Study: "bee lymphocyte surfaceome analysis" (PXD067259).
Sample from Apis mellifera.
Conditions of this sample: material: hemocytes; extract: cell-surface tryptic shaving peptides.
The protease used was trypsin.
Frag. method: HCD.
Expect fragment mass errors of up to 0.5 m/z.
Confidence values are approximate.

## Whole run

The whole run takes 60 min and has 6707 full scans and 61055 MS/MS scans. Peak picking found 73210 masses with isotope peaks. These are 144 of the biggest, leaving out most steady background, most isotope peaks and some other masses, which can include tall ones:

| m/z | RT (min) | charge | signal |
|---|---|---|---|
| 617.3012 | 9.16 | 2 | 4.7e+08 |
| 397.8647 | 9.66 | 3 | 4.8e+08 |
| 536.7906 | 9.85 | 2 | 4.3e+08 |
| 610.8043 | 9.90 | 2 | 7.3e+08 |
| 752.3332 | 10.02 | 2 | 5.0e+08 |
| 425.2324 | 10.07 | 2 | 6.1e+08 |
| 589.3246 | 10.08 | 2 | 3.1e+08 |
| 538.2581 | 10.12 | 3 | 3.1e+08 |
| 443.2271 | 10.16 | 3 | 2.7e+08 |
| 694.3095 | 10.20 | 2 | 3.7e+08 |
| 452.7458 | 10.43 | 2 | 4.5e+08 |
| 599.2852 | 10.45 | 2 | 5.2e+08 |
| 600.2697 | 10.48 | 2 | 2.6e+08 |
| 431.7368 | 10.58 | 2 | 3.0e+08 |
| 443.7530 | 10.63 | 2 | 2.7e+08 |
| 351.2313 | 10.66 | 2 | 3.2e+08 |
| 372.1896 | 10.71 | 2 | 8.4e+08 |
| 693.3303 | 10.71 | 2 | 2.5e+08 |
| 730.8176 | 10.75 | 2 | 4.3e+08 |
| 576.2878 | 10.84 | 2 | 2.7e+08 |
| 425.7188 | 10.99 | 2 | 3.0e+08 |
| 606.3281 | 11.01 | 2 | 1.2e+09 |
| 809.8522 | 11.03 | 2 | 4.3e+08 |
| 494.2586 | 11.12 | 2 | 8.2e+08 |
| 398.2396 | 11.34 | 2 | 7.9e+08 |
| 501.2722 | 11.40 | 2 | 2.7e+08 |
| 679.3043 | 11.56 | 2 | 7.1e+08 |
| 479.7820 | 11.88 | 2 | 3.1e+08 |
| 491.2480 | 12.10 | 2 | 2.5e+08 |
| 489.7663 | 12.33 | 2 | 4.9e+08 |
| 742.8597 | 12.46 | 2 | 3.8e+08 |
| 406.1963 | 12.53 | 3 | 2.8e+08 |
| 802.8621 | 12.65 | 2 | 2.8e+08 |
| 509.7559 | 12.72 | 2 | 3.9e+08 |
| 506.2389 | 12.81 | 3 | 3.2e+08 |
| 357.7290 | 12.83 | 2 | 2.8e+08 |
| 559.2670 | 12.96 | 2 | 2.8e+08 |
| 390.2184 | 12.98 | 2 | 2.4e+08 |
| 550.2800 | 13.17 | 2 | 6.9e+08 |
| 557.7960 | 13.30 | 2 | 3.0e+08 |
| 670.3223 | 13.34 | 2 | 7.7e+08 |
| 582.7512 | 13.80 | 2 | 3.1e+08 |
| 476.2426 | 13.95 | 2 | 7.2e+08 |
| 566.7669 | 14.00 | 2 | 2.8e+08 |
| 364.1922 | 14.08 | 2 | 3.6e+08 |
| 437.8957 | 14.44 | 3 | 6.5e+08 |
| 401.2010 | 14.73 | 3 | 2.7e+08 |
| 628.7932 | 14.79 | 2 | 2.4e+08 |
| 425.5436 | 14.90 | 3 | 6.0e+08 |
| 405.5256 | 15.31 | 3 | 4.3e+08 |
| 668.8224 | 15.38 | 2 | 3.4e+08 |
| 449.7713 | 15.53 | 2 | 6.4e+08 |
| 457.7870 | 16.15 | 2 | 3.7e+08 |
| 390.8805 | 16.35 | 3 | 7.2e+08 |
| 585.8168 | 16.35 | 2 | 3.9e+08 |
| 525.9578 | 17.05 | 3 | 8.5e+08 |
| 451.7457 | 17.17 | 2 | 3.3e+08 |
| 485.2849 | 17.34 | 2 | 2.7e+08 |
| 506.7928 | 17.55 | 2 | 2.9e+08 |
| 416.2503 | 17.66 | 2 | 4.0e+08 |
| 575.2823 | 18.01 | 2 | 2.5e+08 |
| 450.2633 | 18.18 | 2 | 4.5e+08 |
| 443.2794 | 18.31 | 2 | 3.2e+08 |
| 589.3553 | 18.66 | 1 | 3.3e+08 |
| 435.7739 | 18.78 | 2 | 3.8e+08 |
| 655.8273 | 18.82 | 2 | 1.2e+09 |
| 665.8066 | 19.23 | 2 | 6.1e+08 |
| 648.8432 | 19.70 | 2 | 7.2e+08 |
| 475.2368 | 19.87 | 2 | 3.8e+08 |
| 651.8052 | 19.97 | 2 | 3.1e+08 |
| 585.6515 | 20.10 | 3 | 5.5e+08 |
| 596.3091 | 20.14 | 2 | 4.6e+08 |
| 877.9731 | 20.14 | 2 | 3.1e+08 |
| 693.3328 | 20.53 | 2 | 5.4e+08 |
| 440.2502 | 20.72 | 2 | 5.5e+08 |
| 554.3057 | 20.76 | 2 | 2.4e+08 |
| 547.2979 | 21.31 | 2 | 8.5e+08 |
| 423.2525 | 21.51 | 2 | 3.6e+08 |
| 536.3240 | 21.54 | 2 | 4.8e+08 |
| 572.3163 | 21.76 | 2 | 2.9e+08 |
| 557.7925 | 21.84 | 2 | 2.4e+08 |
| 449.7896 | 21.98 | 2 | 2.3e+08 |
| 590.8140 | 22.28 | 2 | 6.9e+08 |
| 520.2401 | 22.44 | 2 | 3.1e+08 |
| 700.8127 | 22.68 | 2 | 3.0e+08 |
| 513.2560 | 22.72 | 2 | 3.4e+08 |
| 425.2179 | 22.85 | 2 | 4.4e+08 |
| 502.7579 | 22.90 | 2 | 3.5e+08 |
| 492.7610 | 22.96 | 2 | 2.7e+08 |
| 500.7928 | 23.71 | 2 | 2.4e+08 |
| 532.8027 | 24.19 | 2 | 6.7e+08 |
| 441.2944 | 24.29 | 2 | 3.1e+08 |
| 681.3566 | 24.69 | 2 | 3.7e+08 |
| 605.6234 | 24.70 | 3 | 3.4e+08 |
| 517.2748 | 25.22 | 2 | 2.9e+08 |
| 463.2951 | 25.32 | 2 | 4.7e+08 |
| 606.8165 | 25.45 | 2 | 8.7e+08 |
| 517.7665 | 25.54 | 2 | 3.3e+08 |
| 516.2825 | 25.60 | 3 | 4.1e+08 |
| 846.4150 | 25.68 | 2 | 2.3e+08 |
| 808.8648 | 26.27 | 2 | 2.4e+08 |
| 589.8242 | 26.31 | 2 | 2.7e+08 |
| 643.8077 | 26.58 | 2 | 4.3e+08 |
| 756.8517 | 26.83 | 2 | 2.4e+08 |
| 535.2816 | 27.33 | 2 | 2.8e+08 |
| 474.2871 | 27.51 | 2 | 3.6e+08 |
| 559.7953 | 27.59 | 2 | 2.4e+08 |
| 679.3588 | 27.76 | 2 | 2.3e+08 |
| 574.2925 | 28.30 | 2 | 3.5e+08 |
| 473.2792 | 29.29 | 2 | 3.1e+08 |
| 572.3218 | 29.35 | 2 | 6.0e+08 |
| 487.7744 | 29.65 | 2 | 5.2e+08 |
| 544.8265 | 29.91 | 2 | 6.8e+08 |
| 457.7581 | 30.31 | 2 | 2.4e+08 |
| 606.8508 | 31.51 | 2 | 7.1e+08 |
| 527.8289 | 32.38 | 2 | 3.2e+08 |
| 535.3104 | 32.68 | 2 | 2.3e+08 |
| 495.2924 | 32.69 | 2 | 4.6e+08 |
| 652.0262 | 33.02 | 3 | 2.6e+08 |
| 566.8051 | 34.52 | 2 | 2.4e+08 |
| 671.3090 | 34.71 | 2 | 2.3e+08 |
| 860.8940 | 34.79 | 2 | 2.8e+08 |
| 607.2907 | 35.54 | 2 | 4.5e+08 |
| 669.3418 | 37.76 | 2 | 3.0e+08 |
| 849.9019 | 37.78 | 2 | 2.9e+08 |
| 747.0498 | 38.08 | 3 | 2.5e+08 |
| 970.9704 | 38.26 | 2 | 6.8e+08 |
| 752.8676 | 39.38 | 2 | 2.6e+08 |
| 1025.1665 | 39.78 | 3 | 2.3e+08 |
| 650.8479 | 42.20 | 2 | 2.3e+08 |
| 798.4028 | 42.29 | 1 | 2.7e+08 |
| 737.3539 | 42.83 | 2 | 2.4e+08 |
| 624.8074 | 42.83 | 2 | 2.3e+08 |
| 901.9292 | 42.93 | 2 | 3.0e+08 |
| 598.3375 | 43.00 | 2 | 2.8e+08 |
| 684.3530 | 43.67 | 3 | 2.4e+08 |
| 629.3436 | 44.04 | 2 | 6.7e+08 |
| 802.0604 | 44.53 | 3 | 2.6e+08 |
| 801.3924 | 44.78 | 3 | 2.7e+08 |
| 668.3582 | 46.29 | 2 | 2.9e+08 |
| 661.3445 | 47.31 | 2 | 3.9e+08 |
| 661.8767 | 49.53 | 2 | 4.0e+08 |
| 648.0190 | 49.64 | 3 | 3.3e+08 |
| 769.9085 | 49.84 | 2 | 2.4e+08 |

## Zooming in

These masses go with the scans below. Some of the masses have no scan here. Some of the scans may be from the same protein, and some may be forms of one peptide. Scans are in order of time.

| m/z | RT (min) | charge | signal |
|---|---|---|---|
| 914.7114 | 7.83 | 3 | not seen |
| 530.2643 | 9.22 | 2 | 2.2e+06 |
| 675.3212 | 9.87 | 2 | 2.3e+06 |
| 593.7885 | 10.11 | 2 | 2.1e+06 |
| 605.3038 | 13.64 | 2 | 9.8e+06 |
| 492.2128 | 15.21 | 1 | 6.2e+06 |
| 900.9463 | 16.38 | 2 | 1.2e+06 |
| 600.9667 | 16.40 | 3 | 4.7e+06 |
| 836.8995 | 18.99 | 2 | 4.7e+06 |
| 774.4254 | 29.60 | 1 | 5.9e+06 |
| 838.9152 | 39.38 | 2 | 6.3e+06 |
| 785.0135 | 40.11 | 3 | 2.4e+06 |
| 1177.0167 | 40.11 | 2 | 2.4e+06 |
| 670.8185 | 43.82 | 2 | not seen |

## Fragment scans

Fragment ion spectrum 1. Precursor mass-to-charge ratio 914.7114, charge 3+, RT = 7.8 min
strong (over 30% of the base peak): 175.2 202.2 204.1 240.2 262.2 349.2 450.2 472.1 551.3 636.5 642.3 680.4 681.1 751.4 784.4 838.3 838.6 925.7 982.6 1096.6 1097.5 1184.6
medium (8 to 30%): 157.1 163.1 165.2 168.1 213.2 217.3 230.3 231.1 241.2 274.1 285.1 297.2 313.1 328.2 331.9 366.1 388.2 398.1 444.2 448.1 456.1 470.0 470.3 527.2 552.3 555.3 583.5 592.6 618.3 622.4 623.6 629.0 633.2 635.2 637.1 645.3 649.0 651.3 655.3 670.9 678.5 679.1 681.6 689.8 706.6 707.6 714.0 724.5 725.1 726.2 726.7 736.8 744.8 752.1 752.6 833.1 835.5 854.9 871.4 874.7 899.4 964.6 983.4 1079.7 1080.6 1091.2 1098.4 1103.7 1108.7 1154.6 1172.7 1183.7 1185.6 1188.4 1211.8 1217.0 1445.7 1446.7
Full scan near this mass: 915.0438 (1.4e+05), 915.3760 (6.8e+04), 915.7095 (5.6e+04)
Labelled peaks: {"175.2": "y1 +R", "262.2": "y2 +S", "349.2": "y3 +S", "450.2": "y4 +T", "551.3": "y5 +T", "680.4": "y6 +E", "751.4": "y7 +A", "838.6": "y8 +S", "925.7": "y9 +S", "982.6": "y10 +G", "1183.7": "y12 +SN", "470.3": "b4", "784.4": "b7 +ENA", "899.4": "b8 +D", "1445.7": "b14", "157.1": "y1-H2O", "964.6": "y10-H2O", "240.2": "b2-H2O", "1154.6": "b11-H2O", "230.3": "a2", "1096.6": "y11 or b22^2", "552.3": "y5 isotope", "983.4": "y10 isotope"}
Top hit: [Acetyl]-SKPDENADTGDTGDNSNGSSAETTSSR
Match probability: 0.95
From: Chromatin-remodeling complex ATPase chain Iswi (412742, A0A7M7GXG6)

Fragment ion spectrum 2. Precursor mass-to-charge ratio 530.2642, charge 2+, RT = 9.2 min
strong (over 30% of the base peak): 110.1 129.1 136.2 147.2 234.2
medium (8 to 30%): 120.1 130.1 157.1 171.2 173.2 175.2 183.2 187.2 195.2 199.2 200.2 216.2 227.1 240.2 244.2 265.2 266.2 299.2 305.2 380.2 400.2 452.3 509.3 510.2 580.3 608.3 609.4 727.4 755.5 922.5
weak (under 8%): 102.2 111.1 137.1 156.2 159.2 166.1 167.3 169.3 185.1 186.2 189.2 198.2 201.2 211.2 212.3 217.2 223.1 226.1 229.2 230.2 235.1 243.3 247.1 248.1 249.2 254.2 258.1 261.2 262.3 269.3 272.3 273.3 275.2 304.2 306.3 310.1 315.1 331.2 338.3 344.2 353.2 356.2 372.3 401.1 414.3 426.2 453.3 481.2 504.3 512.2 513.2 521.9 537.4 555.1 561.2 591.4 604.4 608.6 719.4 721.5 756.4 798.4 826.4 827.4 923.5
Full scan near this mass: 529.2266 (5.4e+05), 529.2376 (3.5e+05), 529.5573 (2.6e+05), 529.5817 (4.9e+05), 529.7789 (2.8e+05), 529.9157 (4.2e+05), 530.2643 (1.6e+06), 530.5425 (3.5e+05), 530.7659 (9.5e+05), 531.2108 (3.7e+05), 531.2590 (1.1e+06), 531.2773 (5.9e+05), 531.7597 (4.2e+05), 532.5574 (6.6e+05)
Labelled peaks: {"147.2": "y1 +K", "234.2": "y2 +S", "305.2": "y3 +A", "452.3": "y4 +F", "922.5": "y9", "195.2": "b2 +HG", "266.2": "b3 +A", "380.2": "b4 +N", "509.3": "b5 +E", "608.3": "b6 +V", "755.5": "b7 +F", "826.4": "b8 +A", "129.1": "y1-H2O", "216.2": "y2-H2O", "727.4": "a7", "120.1": "immonium F", "453.3": "y4 isotope", "510.2": "b5 isotope", "756.4": "b7 isotope", "923.5": "y9 isotope"}
Top hit: HGANEVFASK
Match probability: 0.99
From: Chromatin-remodeling complex ATPase chain Iswi (412742, A0A7M7GXG6)

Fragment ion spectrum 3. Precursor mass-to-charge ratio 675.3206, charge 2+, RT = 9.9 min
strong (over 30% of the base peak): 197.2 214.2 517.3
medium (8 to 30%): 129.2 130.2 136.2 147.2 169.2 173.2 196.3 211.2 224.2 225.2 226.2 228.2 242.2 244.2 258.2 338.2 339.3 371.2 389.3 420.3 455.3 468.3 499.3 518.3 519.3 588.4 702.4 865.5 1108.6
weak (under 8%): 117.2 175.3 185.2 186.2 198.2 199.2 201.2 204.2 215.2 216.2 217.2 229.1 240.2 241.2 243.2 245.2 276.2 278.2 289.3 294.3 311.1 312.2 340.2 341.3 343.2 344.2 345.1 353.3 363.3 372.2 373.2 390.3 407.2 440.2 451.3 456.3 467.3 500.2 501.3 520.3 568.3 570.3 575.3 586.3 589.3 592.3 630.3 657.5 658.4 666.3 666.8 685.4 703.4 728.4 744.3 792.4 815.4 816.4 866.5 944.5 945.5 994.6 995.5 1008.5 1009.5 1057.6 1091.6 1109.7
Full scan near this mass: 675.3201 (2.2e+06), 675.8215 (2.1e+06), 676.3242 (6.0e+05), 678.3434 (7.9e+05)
Labelled peaks: {"147.2": "y1 +K", "276.2": "y2 +E", "363.3": "y3 +S", "420.3": "y4 +G", "517.3": "y5 +P", "588.4": "y6 +A", "702.4": "y7 +N", "865.5": "y8 +Y", "994.6": "y9 +E", "1108.6": "y10 +N", "242.2": "b2 +QI", "129.2": "y1-H2O", "258.2": "y2-H2O", "499.3": "y5-H2O", "570.3": "y6-H2O", "685.4": "y7-NH3", "1091.6": "y10-NH3", "224.2": "b2-H2O", "338.2": "b3-H2O", "339.3": "b3-NH3", "467.3": "b4-H2O", "468.3": "b4-NH3", "630.3": "b5-H2O", "744.3": "b6-H2O", "815.4": "b7-H2O", "1057.6": "b10-NH3", "214.2": "a2", "136.2": "immonium Y", "518.3": "y5 isotope", "589.3": "y6 isotope", "703.4": "y7 isotope", "866.5": "y8 isotope", "995.5": "y9 isotope", "1109.7": "y10 isotope"}
Top hit: QINEYNAPGSEK
Match probability: 0.99
From: Chromatin-remodeling complex ATPase chain Iswi (412742, A0A7M7GXG6)

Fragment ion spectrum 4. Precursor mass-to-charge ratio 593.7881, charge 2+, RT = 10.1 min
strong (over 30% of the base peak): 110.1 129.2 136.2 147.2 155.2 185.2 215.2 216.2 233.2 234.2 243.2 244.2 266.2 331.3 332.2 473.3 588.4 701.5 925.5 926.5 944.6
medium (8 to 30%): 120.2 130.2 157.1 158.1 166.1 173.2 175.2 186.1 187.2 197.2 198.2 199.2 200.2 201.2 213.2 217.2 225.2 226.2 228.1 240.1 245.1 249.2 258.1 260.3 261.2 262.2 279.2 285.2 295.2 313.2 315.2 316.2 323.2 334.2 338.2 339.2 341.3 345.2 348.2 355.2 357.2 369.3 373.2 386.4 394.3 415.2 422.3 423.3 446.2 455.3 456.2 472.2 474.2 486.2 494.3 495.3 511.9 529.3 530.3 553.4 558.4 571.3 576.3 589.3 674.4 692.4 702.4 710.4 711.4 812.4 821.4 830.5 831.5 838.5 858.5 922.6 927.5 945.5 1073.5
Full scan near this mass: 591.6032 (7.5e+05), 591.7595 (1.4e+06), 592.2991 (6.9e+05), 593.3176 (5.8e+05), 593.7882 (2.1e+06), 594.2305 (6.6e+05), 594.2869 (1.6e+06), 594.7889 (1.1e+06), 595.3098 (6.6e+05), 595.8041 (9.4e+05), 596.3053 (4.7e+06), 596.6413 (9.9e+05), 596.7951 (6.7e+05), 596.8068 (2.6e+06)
Labelled peaks: {"175.2": "y1 +R", "386.4": "y3 +PN", "473.3": "y4 +S", "588.4": "y5 +D", "701.5": "y6 +I", "830.5": "y7 +E", "944.6": "y8 +N", "1073.5": "y9 +E", "243.2": "b2 +LE", "357.2": "b3 +N", "486.2": "b4 +E", "369.3": "y3-NH3", "812.4": "y7-H2O", "225.2": "b2-H2O", "339.2": "b3-H2O", "215.2": "a2", "474.2": "y4 isotope", "589.3": "y5 isotope", "831.5": "y7 isotope", "945.5": "y8 isotope"}
Top hit: LENEIDSPNR
Match probability: 0.99
From: Gamma-soluble NSF attachment protein (LOC409363, A0A7M7IU46)

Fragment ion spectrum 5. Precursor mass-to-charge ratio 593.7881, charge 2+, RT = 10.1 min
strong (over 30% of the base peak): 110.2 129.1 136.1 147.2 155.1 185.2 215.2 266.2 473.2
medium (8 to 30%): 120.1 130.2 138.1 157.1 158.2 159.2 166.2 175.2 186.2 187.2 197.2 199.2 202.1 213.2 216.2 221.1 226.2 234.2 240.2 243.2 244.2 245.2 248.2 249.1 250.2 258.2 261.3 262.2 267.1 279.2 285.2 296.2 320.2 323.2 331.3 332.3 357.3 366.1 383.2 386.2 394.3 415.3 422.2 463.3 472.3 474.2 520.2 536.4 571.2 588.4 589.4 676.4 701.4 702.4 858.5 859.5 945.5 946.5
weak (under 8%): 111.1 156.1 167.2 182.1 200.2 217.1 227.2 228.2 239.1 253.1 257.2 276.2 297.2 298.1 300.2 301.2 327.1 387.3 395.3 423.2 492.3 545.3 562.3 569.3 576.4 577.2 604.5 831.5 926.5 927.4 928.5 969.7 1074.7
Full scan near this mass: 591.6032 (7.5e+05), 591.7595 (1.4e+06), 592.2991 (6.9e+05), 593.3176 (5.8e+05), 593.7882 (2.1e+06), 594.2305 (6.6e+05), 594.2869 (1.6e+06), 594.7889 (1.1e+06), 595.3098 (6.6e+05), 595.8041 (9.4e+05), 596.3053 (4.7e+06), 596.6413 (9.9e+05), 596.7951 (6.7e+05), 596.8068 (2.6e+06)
Same precursor as scan 4 and at about the same time. Recurring here: that scan's b2, b3, y1, y3, y4, y5 and y6.
Labelled peaks: {"175.2": "y1 +R", "386.2": "y3 +PN", "473.2": "y4 +S", "588.4": "y5 +D", "701.4": "y6 +I", "243.2": "b2 +LE", "357.3": "b3 +N", "157.1": "y1-H2O", "926.5": "y8-H2O", "927.4": "y8-NH3", "215.2": "a2"}
Top hit: LENEIDSPNR
Match probability: 0.90
From: Gamma-soluble NSF attachment protein (LOC409363, A0A7M7IU46)

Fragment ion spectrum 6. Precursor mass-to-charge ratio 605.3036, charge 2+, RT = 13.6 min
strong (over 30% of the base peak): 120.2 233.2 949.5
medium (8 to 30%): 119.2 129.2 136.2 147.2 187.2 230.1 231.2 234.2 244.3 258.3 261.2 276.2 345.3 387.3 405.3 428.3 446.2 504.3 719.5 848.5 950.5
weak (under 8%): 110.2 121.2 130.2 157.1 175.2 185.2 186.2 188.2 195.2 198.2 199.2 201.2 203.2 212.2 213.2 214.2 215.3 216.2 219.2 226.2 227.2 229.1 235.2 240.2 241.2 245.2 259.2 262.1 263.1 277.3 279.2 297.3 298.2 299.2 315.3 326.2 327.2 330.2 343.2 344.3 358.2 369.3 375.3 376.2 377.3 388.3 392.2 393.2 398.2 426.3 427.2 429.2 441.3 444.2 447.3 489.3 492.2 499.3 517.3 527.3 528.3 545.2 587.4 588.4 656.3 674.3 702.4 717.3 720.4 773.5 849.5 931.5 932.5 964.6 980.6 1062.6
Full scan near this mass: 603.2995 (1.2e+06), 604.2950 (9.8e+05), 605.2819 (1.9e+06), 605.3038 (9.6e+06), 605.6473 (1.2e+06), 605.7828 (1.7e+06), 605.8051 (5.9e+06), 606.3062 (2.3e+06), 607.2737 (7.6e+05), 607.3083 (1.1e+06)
Labelled peaks: {"147.2": "y1 +K", "276.2": "y2 +E", "405.3": "y3 +E", "504.3": "y4 +V", "719.5": "y6 +NT", "848.5": "y7 +E", "949.5": "y8 +T", "1062.6": "y9 +I", "261.2": "b2 +FI", "129.2": "y1-H2O", "258.3": "y2-H2O", "387.3": "y3-H2O", "702.4": "y6-NH3", "931.5": "y8-H2O", "932.5": "y8-NH3", "244.3": "b2-NH3", "344.3": "b3-H2O", "345.3": "b3-NH3", "233.2": "a2", "720.4": "y6 isotope", "849.5": "y7 isotope", "950.5": "y8 isotope"}
Top hit: FITENTVEEK
Match probability: 0.99
From: Chromatin-remodeling complex ATPase chain Iswi (412742, A0A7M7GXG6)

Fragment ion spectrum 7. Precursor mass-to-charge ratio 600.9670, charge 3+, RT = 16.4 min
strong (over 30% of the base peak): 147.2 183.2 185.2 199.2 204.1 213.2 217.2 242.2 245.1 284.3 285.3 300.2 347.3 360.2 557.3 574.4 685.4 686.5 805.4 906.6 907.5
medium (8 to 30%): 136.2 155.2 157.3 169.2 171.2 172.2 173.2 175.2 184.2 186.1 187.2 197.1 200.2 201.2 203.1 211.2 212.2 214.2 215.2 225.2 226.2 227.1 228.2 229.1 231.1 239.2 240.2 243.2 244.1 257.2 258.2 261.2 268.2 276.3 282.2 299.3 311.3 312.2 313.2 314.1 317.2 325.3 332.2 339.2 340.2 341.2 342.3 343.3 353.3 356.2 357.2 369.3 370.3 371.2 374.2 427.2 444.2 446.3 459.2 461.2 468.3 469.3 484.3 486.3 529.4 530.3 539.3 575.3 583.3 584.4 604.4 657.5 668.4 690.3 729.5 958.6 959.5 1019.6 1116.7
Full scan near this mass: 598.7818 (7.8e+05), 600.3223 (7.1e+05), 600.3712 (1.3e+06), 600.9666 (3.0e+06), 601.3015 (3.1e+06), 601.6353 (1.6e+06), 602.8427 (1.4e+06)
Labelled peaks: {"147.2": "y1 +K", "276.3": "y2 +E", "347.3": "y3 +A", "446.3": "y4 +V", "575.3": "y5 +E", "690.3": "y6 +D", "805.4": "y7 +D", "906.6": "y8 +T", "1019.6": "y9 +L", "1116.7": "y10 +P", "242.2": "b2 +KI", "486.3": "b4 +DE", "557.3": "b5 +A", "685.4": "b6 +Q", "258.2": "y2-H2O", "225.2": "b2-NH3", "468.3": "b4-H2O", "469.3": "b4-NH3", "668.4": "b6-NH3", "686.5": "b6 isotope", "907.5": "y8 isotope"}
Top hit: KIDEAQPLTDDEVAEK
Match probability: 0.99
From: Chromatin-remodeling complex ATPase chain Iswi (412742, A0A7M7GXG6)

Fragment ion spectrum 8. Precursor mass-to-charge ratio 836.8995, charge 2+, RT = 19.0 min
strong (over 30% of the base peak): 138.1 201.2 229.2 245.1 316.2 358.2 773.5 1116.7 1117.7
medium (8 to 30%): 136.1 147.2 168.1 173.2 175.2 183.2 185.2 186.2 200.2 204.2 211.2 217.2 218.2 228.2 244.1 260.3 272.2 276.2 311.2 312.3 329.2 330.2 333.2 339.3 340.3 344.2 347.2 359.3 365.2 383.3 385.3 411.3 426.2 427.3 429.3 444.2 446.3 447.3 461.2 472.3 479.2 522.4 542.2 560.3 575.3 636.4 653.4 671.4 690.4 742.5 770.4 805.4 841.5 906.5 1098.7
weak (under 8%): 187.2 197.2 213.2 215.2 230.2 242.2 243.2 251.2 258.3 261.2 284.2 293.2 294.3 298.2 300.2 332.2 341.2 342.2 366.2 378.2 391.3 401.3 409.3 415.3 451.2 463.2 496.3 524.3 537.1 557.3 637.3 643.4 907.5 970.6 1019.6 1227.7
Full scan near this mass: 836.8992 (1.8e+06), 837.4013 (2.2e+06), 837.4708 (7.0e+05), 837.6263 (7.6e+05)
Against scan 7, the neutral mass is about 128.09 Da lighter. The peaks in common include scan 7's y3, y4, y5, y6, y7, y8, y9 and y10. Shifted by that mass: that scan's b4 to 358.2 (b3 here), b5 to 429.3 (b4 here).
Labelled peaks: {"147.2": "y1 +K", "276.2": "y2 +E", "347.2": "y3 +A", "446.3": "y4 +V", "575.3": "y5 +E", "690.4": "y6 +D", "805.4": "y7 +D", "906.5": "y8 +T", "1019.6": "y9 +L", "1116.7": "y10 +P", "229.2": "b2 +ID", "358.2": "b3 +E", "429.3": "b4 +A", "258.3": "y2-H2O", "211.2": "b2-H2O", "340.3": "b3-H2O", "411.3": "b4-H2O", "636.4": "b6-H2O", "201.2": "a2", "401.3": "a4", "330.2": "a3 or y3-NH3", "1098.7": "b10 or y10-H2O", "359.3": "b3 isotope", "447.3": "y4 isotope", "907.5": "y8 isotope", "1117.7": "y10 isotope"}
Top hit: IDEAQPLTDDEVAEK
Match probability: 0.99
From: Chromatin-remodeling complex ATPase chain Iswi (412742, A0A7M7GXG6)

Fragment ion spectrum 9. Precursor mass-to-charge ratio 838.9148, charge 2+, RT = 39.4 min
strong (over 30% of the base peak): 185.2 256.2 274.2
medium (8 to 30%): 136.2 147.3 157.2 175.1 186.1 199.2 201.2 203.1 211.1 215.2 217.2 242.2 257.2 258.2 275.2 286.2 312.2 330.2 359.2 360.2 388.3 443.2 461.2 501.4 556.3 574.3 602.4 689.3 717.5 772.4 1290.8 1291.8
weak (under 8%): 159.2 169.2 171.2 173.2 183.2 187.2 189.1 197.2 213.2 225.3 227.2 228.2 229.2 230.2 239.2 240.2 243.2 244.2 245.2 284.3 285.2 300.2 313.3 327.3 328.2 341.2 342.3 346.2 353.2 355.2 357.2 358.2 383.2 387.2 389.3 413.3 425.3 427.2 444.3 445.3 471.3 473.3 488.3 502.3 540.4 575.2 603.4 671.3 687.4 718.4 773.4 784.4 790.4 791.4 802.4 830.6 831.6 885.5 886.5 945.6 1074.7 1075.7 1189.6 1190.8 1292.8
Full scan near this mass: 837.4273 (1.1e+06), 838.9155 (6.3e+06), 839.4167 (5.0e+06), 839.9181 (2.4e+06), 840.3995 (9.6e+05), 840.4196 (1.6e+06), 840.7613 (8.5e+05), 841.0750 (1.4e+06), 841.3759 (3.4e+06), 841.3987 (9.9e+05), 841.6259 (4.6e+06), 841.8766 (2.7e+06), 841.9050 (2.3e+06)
Labelled peaks: {"147.3": "y1 +K", "388.3": "y3 +LQ", "501.4": "y4 +I", "602.4": "y5 +T", "717.5": "y6 +D", "945.6": "y8 +DI", "473.3": "y8^2", "1074.7": "y9 +E", "1189.6": "y10 +D", "1290.8": "y11 +T", "203.1": "b2 +DS", "274.2": "b3 +A", "387.2": "b4 +I", "488.3": "b5 +T", "772.4": "y14-H2O^2", "185.2": "b2-H2O", "256.2": "b3-H2O", "175.1": "a2", "359.2": "a4", "389.3": "y3 isotope", "502.3": "y4 isotope", "718.4": "y6 isotope", "1075.7": "y9 isotope", "1190.8": "y10 isotope", "1291.8": "y11 isotope"}
Top hit: DSAITDEDIDTILQK
Match probability: 0.99
From: Chromatin-remodeling complex ATPase chain Iswi (412742, A0A7M7GXG6)

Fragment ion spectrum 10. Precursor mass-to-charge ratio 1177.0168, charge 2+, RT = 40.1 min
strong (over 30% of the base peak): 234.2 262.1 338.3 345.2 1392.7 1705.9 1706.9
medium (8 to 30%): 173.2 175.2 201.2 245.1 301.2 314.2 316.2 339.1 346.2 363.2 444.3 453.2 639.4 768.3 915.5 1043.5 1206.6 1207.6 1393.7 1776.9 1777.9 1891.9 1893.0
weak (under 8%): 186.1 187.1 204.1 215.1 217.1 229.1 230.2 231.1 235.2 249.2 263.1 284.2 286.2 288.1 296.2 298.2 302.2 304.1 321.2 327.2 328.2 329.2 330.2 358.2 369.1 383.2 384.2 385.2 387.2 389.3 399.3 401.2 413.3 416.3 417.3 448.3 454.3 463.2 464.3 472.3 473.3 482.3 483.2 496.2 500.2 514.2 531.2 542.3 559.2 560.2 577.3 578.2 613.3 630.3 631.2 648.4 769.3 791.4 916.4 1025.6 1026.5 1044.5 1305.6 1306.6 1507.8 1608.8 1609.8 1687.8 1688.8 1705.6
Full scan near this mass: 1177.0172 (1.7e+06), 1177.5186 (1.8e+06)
Labelled peaks: {"175.2": "y1 +R", "338.3": "y2 +Y", "453.2": "y3 +D", "639.4": "y5 +GE", "768.3": "y6 +E", "915.5": "y7 +F", "1043.5": "y8 +Q", "1206.6": "y9 +Y", "1305.6": "y10 +V", "1392.7": "y11 +S", "1507.8": "y12 +D", "1608.8": "y13 +T", "1705.9": "y14 +P", "1776.9": "y15 +A", "1891.9": "y16 +D", "262.1": "b2 +NF", "363.2": "b3 +T", "577.3": "b5 +VD", "648.4": "b6 +A", "321.2": "y2-NH3", "1025.6": "y8-H2O", "1026.5": "y8-NH3", "1687.8": "y14-H2O", "245.1": "b2-NH3", "345.2": "b3-H2O", "444.3": "b4-H2O", "234.2": "a2", "454.3": "y3 isotope", "769.3": "y6 isotope", "916.4": "y7 isotope", "1044.5": "y8 isotope", "1207.6": "y9 isotope", "1306.6": "y10 isotope", "1393.7": "y11 isotope", "1609.8": "y13 isotope", "1706.9": "y14 isotope", "1777.9": "y15 isotope", "1893.0": "y16 isotope"}
Top hit: NFTVDAPTDSVYQFEGEDYR
Match probability: 0.99
From: Chromatin-remodeling complex ATPase chain Iswi (412742, A0A7M7GXG6)

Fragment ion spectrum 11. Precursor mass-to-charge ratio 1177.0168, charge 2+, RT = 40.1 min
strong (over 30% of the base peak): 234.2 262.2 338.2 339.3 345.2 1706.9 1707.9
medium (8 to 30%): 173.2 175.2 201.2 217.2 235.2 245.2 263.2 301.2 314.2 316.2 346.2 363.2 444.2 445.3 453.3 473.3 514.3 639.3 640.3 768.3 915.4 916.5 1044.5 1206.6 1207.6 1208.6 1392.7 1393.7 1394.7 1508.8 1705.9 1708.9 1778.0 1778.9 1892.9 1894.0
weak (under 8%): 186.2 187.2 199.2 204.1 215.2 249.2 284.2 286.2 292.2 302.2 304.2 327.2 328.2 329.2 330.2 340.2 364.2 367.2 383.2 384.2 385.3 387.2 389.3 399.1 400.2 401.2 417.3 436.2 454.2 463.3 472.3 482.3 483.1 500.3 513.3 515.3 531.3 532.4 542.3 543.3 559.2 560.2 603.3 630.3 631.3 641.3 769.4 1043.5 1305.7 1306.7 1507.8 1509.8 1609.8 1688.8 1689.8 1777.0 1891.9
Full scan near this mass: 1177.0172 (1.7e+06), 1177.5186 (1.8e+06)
Same precursor as scan 10 and at about the same time. Recurring here: that scan's y7, y8, y9, y10, y11, y12, y14 and y16.
Labelled peaks: {"175.2": "y1 +R", "338.2": "y2 +Y", "453.3": "y3 +D", "639.3": "y5 +GE", "768.3": "y6 +E", "915.4": "y7 +F", "1043.5": "y8 +Q", "1206.6": "y9 +Y", "1305.7": "y10 +V", "1392.7": "y11 +S", "1507.8": "y12 +D", "1705.9": "y14 +PT", "1891.9": "y16 +DA", "262.2": "b2 +NF", "363.2": "b3 +T", "436.2": "y3-NH3", "1688.8": "y14-NH3", "245.2": "b2-NH3", "345.2": "b3-H2O", "444.2": "b4-H2O", "559.2": "b5-H2O", "560.2": "b5-NH3", "630.3": "b6-H2O", "631.3": "b6-NH3", "234.2": "a2", "364.2": "b3 isotope", "769.4": "y6 isotope", "1306.7": "y10 isotope", "1689.8": "y14-NH3 isotope"}
Top hit: NFTVDAPTDSVYQFEGEDYR
Match probability: 0.99
From: Chromatin-remodeling complex ATPase chain Iswi (412742, A0A7M7GXG6)

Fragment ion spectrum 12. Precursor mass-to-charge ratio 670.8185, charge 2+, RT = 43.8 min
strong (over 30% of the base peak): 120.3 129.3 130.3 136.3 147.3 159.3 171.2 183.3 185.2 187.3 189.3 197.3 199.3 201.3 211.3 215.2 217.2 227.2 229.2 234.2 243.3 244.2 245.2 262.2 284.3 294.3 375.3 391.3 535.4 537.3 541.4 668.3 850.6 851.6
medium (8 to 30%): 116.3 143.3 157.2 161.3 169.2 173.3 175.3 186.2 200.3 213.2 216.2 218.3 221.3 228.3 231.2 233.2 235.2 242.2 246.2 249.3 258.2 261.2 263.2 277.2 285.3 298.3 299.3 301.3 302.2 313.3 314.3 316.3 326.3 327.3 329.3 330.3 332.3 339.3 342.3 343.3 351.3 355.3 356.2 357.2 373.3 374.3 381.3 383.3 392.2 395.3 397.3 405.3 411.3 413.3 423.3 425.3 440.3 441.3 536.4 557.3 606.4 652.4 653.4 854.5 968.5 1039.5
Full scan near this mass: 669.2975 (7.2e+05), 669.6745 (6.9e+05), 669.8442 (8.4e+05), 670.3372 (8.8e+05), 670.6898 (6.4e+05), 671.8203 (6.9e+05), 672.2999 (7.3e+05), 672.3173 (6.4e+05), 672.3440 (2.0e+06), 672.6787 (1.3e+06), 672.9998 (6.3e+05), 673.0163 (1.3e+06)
Labelled peaks: {"147.3": "y1 +K", "294.3": "y2 +F", "423.3": "y3 +E", "537.3": "y4 +N", "668.3": "y5 +M", "854.5": "y6 +W", "968.5": "y7 +N", "1039.5": "y8 +A", "189.3": "b2 +ST", "302.2": "b3 +L", "373.3": "b4 +A", "129.3": "y1-H2O", "171.2": "b2-H2O", "284.3": "b3-H2O", "355.3": "b4-H2O", "161.3": "a2", "120.3": "immonium F", "159.3": "immonium W"}
Top hit: STLANWMNEFK
Match probability: 0.99
From: Chromatin-remodeling complex ATPase chain Iswi (412742, A0A7M7GXG6)

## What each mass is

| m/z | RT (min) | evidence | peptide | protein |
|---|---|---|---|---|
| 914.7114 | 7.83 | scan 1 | [Acetyl]-SKPDENADTGDTGDNSNGSSAETTSSR | Chromatin-remodeling complex ATPase chain Iswi (A0A7M7GXG6) |
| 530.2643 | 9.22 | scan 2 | HGANEVFASK | Chromatin-remodeling complex ATPase chain Iswi (A0A7M7GXG6) |
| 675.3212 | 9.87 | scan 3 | QINEYNAPGSEK | Chromatin-remodeling complex ATPase chain Iswi (A0A7M7GXG6) |
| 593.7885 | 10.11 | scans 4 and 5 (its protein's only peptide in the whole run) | LENEIDSPNR | Gamma-soluble NSF attachment protein (A0A7M7IU46) (rests on one peptide) |
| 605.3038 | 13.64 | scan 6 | FITENTVEEK | Chromatin-remodeling complex ATPase chain Iswi (A0A7M7GXG6) |
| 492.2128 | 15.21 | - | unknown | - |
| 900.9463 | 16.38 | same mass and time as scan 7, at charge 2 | KIDEAQPLTDDEVAEK | Chromatin-remodeling complex ATPase chain Iswi (A0A7M7GXG6) |
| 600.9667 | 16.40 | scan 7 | KIDEAQPLTDDEVAEK | Chromatin-remodeling complex ATPase chain Iswi (A0A7M7GXG6) |
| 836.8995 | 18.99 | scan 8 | IDEAQPLTDDEVAEK | Chromatin-remodeling complex ATPase chain Iswi (A0A7M7GXG6) |
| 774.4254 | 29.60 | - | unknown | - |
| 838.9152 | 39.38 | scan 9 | DSAITDEDIDTILQK | Chromatin-remodeling complex ATPase chain Iswi (A0A7M7GXG6) |
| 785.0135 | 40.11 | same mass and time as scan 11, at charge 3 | NFTVDAPTDSVYQFEGEDYR | Chromatin-remodeling complex ATPase chain Iswi (A0A7M7GXG6) |
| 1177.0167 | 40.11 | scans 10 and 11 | NFTVDAPTDSVYQFEGEDYR | Chromatin-remodeling complex ATPase chain Iswi (A0A7M7GXG6) |
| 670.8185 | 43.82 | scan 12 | STLANWMNEFK | Chromatin-remodeling complex ATPase chain Iswi (A0A7M7GXG6) |

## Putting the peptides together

- Scans 1, 2, 3, 6, 7, 8, 9, 10, 11 and 12: 9 peptides of Chromatin-remodeling complex ATPase chain Iswi (412742, A0A7M7GXG6). These scans cover residues 2-28, 190-200, 492-503, 558-567, 607-631, 653-672 and 773-788 of its 1009 residues.